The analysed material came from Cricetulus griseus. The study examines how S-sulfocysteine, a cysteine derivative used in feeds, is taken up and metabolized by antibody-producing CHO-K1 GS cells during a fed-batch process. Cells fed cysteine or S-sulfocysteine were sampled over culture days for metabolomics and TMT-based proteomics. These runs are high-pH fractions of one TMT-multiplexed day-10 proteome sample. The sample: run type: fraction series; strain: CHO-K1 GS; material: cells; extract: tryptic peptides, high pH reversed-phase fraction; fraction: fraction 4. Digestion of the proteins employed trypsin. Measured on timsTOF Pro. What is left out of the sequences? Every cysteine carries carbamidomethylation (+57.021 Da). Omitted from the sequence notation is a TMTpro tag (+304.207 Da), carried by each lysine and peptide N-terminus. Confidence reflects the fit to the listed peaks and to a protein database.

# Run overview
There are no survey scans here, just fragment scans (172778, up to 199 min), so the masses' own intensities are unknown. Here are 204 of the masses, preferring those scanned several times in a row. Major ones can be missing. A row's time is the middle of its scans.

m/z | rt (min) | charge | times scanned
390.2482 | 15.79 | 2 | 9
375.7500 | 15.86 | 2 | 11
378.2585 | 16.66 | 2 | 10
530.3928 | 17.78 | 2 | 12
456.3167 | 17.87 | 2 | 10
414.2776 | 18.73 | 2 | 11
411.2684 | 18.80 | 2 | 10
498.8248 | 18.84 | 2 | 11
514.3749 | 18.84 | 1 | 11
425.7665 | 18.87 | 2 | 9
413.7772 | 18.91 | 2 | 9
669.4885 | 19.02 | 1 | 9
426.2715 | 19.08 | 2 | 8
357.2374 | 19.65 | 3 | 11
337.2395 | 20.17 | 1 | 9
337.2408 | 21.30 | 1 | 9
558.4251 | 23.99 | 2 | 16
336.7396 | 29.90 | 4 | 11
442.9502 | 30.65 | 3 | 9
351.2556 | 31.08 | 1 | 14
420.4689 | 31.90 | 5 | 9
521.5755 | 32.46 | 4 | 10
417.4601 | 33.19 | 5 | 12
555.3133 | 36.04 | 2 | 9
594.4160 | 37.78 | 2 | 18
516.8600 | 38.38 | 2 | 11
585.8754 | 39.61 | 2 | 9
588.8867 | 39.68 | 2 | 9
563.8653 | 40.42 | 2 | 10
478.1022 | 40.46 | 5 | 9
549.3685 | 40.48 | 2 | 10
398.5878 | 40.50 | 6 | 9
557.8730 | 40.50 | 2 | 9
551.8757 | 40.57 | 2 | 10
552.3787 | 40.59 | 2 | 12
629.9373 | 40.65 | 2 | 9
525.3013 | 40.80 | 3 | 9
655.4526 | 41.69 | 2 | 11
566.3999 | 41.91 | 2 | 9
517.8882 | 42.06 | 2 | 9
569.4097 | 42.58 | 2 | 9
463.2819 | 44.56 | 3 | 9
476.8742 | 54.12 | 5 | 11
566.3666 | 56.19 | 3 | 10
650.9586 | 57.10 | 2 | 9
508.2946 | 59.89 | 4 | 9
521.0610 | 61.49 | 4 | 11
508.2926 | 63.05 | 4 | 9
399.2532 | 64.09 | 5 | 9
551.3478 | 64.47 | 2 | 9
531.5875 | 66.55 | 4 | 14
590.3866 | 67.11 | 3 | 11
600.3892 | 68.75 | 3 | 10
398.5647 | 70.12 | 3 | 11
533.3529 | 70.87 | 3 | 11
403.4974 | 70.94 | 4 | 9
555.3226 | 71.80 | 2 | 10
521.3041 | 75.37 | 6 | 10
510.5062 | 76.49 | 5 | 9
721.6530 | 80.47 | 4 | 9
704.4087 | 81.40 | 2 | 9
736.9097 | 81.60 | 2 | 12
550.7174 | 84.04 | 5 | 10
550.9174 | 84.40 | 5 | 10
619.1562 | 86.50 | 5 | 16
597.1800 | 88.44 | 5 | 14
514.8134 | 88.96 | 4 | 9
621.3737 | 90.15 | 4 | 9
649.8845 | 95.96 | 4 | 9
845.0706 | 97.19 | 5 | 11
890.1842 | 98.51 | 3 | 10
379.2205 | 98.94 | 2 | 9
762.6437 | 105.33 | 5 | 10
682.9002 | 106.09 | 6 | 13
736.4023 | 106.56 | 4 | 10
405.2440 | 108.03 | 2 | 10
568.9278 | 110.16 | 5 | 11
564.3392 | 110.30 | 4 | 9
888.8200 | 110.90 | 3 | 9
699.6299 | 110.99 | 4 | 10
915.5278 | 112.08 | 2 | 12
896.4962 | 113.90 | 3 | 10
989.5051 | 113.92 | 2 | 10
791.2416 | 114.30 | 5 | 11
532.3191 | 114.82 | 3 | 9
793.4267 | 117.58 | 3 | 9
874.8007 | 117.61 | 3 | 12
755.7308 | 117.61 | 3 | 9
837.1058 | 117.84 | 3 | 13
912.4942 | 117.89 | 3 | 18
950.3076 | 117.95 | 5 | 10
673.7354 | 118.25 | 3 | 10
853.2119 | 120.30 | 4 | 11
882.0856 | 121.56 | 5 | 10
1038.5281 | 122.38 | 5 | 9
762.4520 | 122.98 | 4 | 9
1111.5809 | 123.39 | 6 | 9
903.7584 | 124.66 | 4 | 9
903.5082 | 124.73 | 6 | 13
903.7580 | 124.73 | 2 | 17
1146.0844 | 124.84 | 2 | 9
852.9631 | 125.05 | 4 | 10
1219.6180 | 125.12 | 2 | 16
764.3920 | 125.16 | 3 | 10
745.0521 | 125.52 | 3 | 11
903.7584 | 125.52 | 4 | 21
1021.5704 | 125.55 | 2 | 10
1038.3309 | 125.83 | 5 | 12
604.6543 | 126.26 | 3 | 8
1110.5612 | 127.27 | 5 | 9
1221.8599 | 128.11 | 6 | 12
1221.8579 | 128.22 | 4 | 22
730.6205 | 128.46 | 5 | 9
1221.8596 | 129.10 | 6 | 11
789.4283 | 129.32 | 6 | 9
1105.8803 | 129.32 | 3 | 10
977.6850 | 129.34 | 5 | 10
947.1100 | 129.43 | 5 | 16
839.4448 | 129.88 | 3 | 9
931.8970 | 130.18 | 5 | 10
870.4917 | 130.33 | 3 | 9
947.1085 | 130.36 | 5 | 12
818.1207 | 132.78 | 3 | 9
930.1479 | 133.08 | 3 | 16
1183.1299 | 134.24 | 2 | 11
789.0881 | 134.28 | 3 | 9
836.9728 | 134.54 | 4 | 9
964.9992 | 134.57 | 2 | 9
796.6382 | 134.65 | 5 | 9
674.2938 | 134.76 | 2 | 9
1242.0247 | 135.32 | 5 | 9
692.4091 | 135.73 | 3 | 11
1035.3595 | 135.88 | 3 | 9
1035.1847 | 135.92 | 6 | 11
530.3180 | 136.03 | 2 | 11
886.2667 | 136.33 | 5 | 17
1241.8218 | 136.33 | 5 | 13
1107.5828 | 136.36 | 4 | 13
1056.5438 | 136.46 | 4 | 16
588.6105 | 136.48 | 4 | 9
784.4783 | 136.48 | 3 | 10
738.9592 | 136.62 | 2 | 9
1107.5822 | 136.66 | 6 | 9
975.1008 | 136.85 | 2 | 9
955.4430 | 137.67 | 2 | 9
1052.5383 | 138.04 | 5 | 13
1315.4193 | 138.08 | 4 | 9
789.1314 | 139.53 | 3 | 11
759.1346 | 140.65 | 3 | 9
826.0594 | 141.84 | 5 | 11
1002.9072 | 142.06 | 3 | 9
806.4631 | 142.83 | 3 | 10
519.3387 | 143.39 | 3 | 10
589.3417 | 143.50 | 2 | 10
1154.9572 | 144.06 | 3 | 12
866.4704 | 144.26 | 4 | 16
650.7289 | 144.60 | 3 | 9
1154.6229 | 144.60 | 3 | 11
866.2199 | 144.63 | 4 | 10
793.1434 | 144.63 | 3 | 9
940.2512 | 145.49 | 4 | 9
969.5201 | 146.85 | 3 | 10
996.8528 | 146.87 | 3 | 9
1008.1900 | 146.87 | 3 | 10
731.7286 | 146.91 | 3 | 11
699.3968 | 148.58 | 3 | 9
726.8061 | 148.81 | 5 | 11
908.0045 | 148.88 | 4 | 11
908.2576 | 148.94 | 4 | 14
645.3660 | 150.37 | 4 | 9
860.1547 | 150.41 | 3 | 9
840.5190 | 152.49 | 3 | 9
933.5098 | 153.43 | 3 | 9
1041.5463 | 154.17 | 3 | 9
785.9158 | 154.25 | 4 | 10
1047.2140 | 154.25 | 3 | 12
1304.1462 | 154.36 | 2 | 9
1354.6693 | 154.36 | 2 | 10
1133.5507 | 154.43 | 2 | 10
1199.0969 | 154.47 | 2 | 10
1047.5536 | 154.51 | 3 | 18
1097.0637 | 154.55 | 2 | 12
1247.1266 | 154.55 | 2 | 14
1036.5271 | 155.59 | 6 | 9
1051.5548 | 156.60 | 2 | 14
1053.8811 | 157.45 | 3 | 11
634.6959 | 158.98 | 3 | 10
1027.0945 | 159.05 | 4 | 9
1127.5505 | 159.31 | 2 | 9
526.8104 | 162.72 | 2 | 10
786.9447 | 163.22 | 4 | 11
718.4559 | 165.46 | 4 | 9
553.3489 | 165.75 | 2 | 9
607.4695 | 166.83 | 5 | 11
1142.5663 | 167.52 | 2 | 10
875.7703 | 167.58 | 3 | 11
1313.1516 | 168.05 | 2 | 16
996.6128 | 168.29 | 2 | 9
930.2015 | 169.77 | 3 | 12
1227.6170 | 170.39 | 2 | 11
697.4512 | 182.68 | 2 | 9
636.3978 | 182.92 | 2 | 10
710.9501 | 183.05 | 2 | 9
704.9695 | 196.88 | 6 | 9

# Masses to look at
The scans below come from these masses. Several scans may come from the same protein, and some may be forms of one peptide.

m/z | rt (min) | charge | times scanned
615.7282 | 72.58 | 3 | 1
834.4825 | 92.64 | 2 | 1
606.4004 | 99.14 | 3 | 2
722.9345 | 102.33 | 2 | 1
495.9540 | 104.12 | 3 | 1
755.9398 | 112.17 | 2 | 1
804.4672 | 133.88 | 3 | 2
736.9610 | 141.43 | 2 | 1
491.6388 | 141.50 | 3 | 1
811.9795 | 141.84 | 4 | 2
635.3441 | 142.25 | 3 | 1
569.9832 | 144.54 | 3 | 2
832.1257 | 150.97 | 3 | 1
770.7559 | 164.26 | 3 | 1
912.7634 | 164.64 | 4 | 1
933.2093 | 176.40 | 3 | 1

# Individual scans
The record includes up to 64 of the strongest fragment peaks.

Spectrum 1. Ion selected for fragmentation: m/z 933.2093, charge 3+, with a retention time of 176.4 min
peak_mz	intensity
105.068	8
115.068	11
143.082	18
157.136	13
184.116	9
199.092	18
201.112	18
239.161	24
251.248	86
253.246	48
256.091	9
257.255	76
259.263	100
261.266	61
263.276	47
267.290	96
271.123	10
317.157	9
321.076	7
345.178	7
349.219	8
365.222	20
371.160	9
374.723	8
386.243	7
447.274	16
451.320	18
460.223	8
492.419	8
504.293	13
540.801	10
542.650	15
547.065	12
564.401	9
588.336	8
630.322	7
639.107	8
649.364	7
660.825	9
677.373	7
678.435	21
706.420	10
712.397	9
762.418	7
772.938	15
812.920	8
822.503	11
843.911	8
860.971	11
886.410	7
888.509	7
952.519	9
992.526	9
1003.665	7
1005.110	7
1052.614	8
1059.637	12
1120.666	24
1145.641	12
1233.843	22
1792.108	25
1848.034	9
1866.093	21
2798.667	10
Peak assignments:
y1 +K 451.320
y4 +GAV 678.435
b5 822.503
b8 +ANL 1120.666
Suggested sequence: VFSLAANLIAIDSQVLCGAVK
Assignment confidence: low
Close rivals: none in contention

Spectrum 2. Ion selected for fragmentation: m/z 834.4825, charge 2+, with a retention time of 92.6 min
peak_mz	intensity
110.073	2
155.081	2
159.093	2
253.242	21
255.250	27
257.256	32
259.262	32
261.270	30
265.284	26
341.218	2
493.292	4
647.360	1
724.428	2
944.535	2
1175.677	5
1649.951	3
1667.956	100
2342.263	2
Peak assignments:
y3 +SWK 724.428
y8 1175.677
b2 +ST 493.292
b4 +PG 647.360
b7 +PTV 944.535
precursor 1667.956
Imm-W 159.093
Suggested sequence: STPGPTVSWK
Assignment confidence: fairly high
Close rivals: none in contention

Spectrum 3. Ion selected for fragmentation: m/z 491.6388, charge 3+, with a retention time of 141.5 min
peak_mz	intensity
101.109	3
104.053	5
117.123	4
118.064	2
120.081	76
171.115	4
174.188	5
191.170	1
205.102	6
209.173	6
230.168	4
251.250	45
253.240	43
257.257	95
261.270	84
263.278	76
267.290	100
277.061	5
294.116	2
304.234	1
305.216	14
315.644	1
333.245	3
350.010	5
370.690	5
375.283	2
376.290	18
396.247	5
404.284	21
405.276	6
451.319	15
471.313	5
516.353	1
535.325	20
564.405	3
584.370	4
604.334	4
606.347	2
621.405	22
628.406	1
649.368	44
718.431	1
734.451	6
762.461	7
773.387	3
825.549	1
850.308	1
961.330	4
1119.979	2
Peak assignments:
y1 +K 451.319
y2 +L 564.405
b1 +V 404.284
b2 +M 535.325
b3 +N 649.368
a1 376.290
Imm-M 104.053
Imm-F 120.081
tag ion 305.216
Suggested sequence: VMNIFLK
Assignment confidence: fairly high
Close rivals: none in contention

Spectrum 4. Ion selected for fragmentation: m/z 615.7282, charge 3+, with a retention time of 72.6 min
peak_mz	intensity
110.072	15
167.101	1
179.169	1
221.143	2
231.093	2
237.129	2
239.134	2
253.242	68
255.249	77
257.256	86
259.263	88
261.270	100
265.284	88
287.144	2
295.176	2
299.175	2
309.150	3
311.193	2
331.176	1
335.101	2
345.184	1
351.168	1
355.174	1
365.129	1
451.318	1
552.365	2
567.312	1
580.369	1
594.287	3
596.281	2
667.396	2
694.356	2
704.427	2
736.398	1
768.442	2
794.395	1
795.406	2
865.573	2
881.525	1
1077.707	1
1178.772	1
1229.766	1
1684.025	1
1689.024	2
Peak assignments:
y1 +K 451.318
y2 +E 580.369
y3 +S 667.396
y4 +T 768.442
y5 +L 881.525
b2 +KQ 865.573
b5 +VLT 1178.772
Suggested sequence: KQVLTSEK
Assignment confidence: fairly high
Close rivals: none in contention

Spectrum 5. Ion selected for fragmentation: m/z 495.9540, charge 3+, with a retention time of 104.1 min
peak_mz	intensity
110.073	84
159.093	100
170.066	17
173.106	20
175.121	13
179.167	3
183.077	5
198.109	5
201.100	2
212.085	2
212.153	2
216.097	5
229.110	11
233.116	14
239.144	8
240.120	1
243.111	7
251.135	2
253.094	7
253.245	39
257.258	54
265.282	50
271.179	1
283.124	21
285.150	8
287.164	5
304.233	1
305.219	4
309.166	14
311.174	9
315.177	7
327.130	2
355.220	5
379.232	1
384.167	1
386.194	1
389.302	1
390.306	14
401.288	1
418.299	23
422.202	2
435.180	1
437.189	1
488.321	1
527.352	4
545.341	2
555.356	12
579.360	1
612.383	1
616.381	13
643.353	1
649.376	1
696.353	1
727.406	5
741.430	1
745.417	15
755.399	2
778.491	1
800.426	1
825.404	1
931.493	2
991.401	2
Peak assignments:
y1 +R 175.121
y3 +LL 401.288
y4 +S 488.321
y5 +G 545.341
y6 +A 616.381
y7 +E 745.417
y8 +W 931.493
y8^3 311.174
b1 +L 418.299
b2 +H 555.356
b3 +W 741.430
y2-NH3 271.179
y7-H2O 727.406
a1 390.306
a2 527.352
int AGS 216.097
Imm-H 110.073
Imm-W 159.093
Suggested sequence: LHWEAGSLLR
Assignment confidence: high
Close rivals: none in contention

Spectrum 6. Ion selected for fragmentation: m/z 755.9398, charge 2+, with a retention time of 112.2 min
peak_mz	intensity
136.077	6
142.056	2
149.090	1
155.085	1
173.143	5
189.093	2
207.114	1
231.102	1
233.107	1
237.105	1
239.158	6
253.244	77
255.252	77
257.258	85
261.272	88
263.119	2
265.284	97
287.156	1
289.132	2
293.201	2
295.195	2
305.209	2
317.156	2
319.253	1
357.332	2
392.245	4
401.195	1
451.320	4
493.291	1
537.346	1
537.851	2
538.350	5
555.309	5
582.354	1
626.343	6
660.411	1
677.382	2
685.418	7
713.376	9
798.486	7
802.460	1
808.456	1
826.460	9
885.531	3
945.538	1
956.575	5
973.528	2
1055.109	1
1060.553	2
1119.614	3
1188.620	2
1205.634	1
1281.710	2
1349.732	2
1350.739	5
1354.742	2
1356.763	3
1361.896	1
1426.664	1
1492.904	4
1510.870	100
Peak assignments:
y1 +K 451.320
y2 +S 538.350
y3 +F 685.418
y5 +SL 885.531
y6 +A 956.575
b1 +S 392.245
b2 +Y 555.309
b3 +A 626.343
b4 +S 713.376
b5 +L 826.460
b6 +F 973.528
b7 +S 1060.553
b5-H2O 808.456
a6 945.538
precursor 1510.870
Imm-Y 136.077
Suggested sequence: SYASLFSK
Assignment confidence: fairly high
Close rivals: none in contention

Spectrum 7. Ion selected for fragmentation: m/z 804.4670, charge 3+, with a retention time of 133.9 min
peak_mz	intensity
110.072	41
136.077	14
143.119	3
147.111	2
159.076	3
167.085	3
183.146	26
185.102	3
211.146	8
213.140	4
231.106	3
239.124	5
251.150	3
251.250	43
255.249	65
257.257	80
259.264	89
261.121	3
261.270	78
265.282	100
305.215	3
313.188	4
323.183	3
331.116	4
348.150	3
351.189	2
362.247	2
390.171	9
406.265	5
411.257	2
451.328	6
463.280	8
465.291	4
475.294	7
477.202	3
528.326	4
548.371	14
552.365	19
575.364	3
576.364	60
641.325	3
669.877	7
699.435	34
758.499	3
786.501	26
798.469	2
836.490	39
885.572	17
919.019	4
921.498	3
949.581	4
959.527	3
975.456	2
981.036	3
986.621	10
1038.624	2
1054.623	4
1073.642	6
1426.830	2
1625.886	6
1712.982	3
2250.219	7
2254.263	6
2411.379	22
Peak assignments:
y1 +K 451.328
y2 +T 552.365
y3 +F 699.435
y4 +H 836.490
y5 +I 949.581
y5^2 475.294
y8^2 +PYE 669.877
y11 +VTS 1625.886
b1 +T 406.265
b2 +G 463.280
b3 +I 576.364
b5 +PI 786.501
b6 +V 885.572
b7 +T 986.621
b8 +S 1073.642
b13 1712.982
b15^2 +FT 981.036
b14-H2O^2 921.498
a3 548.371
precursor-H2O^3 798.469
precursor 2411.379
int PIVT 411.257
Imm-H 110.072
Imm-Y 136.077
tag ion 305.215
Suggested sequence: TGIPIVTSPYEIHFTK
Assignment confidence: high
Close rivals: none in contention

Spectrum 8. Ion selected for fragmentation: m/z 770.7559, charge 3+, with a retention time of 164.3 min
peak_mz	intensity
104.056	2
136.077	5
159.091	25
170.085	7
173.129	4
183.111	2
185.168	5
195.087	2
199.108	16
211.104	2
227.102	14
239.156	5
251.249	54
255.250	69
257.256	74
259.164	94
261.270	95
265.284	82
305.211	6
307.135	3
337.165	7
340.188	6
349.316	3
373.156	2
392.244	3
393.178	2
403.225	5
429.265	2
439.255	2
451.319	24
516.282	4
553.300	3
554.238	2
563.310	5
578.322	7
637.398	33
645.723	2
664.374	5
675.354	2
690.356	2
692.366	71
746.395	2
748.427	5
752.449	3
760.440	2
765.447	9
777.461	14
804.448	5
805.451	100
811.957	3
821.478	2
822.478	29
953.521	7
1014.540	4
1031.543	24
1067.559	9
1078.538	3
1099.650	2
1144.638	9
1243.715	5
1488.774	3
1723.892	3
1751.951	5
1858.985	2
Peak assignments:
y1 +K 451.319
y2 +W 637.398
y3 +Q 765.447
y4 +G 822.478
y5 +M 953.521
y6 +N 1067.559
b1 +S 392.244
b2 +W 578.322
b3 +N 692.366
b4 +I 805.451
b6 +PE 1031.543
b7 +L 1144.638
b8 +V 1243.715
b10 +NM 1488.774
y3-NH3 748.427
y4-NH3^2 403.225
a3 664.374
a4 777.461
int IPE 340.188
int PELV 439.255
int PELVN 553.300
Imm-W 159.091
tag ion 305.211
Suggested sequence: SWNIPELVNMGQWK
Assignment confidence: high
Close rivals: none in contention

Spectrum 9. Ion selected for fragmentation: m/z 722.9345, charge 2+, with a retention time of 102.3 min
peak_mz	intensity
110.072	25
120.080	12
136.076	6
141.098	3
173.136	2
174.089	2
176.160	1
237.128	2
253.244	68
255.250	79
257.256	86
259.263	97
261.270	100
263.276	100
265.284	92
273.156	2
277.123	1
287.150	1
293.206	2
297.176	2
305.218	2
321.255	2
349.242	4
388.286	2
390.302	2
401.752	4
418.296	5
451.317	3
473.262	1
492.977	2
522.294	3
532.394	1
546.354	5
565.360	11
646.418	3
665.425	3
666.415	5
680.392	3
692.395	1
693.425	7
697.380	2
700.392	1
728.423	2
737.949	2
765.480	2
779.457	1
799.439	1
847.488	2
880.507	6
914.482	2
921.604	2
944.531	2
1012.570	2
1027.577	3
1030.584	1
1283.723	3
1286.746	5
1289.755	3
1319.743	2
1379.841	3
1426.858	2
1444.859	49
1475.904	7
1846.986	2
Peak assignments:
y1 +K 451.317
y3 +DN 680.392
y4 +V 779.457
y6 +FT 1027.577
b1 +I 418.296
b2 +F 565.360
b3 +T 666.415
b4 +V 765.480
b5 +D 880.507
a1 390.302
precursor 1444.859
Imm-F 120.080
Suggested sequence: IFTVDNK
Assignment confidence: fairly high
Close rivals: none in contention

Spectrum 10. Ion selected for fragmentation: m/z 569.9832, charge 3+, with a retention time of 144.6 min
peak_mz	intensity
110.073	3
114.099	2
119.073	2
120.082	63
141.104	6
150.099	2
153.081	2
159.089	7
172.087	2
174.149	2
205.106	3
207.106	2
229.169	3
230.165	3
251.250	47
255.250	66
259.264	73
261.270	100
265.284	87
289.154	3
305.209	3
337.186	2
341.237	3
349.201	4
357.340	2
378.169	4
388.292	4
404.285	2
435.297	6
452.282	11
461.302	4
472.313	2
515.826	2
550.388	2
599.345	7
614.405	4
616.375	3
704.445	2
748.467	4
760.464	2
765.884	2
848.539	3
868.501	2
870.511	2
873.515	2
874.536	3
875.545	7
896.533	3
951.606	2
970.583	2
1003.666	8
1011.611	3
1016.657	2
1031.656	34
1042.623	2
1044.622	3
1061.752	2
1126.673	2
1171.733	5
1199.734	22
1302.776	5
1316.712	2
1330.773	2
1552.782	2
Peak assignments:
y3 +PFD 378.169
b1 +F 452.282
b2 +F 599.345
b3 +K 1031.656
b5 +PA 1199.734
b6 +M 1330.773
a3 1003.666
a6 1302.776
int FKPA 748.467
Imm-F 120.082
Suggested sequence: FFKPAMPFD
Assignment confidence: low
Close rivals: none in contention

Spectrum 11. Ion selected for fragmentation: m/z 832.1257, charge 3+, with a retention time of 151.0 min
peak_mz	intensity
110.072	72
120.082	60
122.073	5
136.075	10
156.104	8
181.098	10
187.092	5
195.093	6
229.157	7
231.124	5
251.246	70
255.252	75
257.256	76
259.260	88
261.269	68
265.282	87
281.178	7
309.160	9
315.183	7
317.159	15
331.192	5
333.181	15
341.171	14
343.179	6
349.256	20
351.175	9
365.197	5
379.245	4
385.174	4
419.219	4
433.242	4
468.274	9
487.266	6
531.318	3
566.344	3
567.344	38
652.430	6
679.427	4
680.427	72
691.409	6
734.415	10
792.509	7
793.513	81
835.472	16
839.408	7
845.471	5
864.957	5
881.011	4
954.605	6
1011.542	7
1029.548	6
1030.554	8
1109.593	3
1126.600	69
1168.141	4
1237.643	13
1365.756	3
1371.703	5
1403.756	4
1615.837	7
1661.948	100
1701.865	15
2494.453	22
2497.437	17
Peak assignments:
y6 734.415
y7 +T 835.472
y9 +GH 1029.548
y10 +P 1126.600
y15 1701.865
b1 +Y 468.274
b2 +V 567.344
b3 +I 680.427
b4 +I 793.513
y9-H2O 1011.542
y10-NH3 1109.593
y11-H2O 1237.643
a3 652.430
Imm-H 110.072
Imm-F 120.082
Imm-Y 136.075
y9 iso1 1030.554
Suggested sequence: YVIIPTTFEPGHTGEFLLR
Assignment confidence: fairly high
Close rivals: none in contention

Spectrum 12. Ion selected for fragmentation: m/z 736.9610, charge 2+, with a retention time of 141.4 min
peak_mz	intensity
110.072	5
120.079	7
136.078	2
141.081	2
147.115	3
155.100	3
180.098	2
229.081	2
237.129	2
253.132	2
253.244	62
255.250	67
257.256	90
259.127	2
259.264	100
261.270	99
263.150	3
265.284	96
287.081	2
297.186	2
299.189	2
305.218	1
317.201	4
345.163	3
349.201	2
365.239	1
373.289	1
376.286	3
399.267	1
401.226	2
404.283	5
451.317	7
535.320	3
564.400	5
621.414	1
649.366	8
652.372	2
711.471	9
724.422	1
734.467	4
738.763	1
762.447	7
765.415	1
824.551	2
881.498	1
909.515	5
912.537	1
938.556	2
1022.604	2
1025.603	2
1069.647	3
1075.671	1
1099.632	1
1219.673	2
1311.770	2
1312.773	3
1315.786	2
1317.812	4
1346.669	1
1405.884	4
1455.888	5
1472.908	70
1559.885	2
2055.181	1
The same neutral mass as scan 3, at another charge and at about the same time. Recurring here: that scan's b1, b2, b3, y1 and y2.
Peak assignments:
y1 +K 451.317
y2 +L 564.400
y3 +F 711.471
y4 +I 824.551
y6 +MN 1069.647
b1 +V 404.283
b2 +M 535.320
b3 +N 649.366
b4 +I 762.447
b5 +F 909.515
b6 +L 1022.604
a1 376.286
precursor 1472.908
Imm-F 120.079
Suggested sequence: VMNIFLK
Assignment confidence: fairly high
Close rivals: none in contention

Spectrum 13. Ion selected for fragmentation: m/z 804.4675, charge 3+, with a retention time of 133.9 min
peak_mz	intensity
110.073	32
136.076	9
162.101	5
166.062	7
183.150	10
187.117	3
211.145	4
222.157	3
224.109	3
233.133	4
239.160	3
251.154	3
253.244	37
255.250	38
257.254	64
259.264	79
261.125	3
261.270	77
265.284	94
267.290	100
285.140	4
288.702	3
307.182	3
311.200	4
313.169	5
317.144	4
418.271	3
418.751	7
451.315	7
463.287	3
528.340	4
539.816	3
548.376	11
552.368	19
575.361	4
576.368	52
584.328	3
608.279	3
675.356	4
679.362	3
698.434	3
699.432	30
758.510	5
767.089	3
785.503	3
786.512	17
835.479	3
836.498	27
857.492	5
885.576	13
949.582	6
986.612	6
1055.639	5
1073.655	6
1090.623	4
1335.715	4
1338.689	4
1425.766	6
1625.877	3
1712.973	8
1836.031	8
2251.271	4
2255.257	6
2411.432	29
The same precursor as scan 7 and at about the same time. The peaks in common include scan 7's b7, b8, b13, y2, y3, y4, y5 and y11.
Peak assignments:
y1 +K 451.315
y2 +T 552.368
y3 +F 699.432
y4 +H 836.498
y4^2 418.751
y5 +I 949.582
y6^2 +E 539.816
y9 +SPY 1425.766
y11 +VT 1625.877
y13 +PI 1836.031
b2 +TG 463.287
b3 +I 576.368
b5 +PI 786.512
b6 +V 885.576
b7 +T 986.612
b8 +S 1073.655
b13 1712.973
b8-H2O 1055.639
a3 548.376
a5 758.510
Imm-H 110.073
Imm-Y 136.076
Suggested sequence: TGIPIVTSPYEIHFTK
Assignment confidence: high
Close rivals: none in contention

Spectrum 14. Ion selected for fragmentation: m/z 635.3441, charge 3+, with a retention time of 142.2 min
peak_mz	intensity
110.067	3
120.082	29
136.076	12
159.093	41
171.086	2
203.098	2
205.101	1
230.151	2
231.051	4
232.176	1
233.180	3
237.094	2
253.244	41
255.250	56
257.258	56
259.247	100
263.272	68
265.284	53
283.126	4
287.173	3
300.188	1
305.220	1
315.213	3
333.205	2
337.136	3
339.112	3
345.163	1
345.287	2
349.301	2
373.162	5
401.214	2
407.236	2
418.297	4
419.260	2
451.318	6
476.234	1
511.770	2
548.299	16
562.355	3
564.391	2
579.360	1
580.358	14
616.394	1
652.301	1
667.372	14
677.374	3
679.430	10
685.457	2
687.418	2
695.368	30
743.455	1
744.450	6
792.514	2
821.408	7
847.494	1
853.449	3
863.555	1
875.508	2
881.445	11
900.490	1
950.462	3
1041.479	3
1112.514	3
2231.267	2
Peak assignments:
y1 +K 451.318
y2 +E 580.358
y3 +V 679.430
y4 +L 792.514
y5 +A 863.555
b1 +N 419.260
b2 +E 548.299
b3 +F 695.368
b4 +W 881.445
b5 +C 1041.479
b6 +A 1112.514
y2-H2O 562.355
a3 667.372
a4 853.449
Imm-F 120.082
Imm-W 159.093
Suggested sequence: NEFWCALVEK
Assignment confidence: high
Close rivals: none in contention

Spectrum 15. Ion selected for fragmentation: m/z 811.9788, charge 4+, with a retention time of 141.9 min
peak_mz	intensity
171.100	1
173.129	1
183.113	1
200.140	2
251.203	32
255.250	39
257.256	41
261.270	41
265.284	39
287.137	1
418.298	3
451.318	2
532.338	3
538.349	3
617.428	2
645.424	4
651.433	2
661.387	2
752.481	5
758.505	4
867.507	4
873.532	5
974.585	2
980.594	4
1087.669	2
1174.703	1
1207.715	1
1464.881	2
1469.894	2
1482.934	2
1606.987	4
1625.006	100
Peak assignments:
y1 +K 451.318
y8 1482.934
b4 661.387
Suggested sequence: AADVPLIESGTAGYLGQVTTIKK
Assignment confidence: low
Close rivals: none in contention

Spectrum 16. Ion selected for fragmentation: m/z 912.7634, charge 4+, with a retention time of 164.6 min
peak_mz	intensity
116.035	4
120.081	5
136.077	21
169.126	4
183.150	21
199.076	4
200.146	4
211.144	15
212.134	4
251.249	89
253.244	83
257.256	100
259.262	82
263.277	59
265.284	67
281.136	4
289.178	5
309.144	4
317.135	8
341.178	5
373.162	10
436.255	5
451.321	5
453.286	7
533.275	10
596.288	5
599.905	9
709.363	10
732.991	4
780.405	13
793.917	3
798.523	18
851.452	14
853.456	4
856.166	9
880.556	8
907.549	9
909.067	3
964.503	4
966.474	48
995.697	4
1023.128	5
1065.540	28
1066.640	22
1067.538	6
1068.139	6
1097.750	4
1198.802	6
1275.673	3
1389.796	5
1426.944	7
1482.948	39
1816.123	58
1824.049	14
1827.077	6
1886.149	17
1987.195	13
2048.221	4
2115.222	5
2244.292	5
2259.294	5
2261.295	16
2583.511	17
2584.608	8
Peak assignments: none made
Suggested sequence: not identified

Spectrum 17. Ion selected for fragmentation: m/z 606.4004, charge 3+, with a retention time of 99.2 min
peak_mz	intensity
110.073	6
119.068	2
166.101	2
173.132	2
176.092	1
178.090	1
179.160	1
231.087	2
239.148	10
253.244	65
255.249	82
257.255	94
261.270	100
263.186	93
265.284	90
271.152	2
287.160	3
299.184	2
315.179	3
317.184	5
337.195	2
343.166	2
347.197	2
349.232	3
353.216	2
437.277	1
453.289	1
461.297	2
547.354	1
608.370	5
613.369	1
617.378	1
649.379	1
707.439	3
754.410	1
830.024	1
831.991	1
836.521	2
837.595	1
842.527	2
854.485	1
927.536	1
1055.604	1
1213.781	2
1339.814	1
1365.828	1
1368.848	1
Peak assignments:
b2 +GV 461.297
b3 +F 608.370
b4 +V 707.439
y4-NH3^2 547.354
Suggested sequence: GVFVLNKK
Assignment confidence: fairly high
Close rivals: none in contention

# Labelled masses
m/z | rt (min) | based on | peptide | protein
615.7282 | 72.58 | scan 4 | KQVLTSEK | Complement C3 (A0A8C2LJN1)
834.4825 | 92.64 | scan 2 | STPGPTVSWK | Capn5
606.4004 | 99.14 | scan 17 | GVFVLNKK | Complement C3 (A0A8C2LJN1)
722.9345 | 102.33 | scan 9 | IFTVDNK | Complement C3 (A0A8C2LJN1)
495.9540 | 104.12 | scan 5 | LHWEAGSLLR | Complement C3 (A0A8C2LJN1)
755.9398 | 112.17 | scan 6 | SYASLFSK | SUMO-activating enzyme subunit 2 (G3HUM5)
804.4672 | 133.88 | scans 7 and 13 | TGIPIVTSPYEIHFTK | Complement C3 (A0A8C2LJN1)
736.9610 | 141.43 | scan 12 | VMNIFLK | Complement C3 (A0A8C2LJN1)
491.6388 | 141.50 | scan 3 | VMNIFLK | Complement C3 (A0A8C2LJN1)
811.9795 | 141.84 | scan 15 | AADVPLIESGTAGYLGQVTTIKK (uncertain) | SUMO-activating enzyme subunit 2 (G3HUM5), if the peptide is right
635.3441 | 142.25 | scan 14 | NEFWCALVEK | Capn5
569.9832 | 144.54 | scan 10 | FFKPAMPFD (only a guess) | Complement C3 (A0A8C2LJN1), if the peptide is right
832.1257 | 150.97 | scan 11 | YVIIPTTFEPGHTGEFLLR | Capn5
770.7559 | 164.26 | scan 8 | SWNIPELVNMGQWK | Complement C3 (A0A8C2LJN1)
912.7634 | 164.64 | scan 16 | not assigned | -
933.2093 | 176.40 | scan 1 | VFSLAANLIAIDSQVLCGAVK (uncertain) | Complement C3 (A0A8C2LJN1), if the peptide is right

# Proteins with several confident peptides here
- Scans 2, 11 and 14: 3 peptides of Calpain-5 (Capn5, G3I7G1). These scans cover residues 46-55, 159-168 and 471-489 of its 642 residues.
- Scans 3, 4, 5, 7, 8, 9, 12, 13 and 17: 7 peptides of Complement C3 (C3, A0A8C2LJN1). These scans cover residues 68-75, 150-156, 193-206, 345-360, 601-608, 791-797 and 1312-1321 of its 1666 residues. Scans 1 and 10 may belong here too.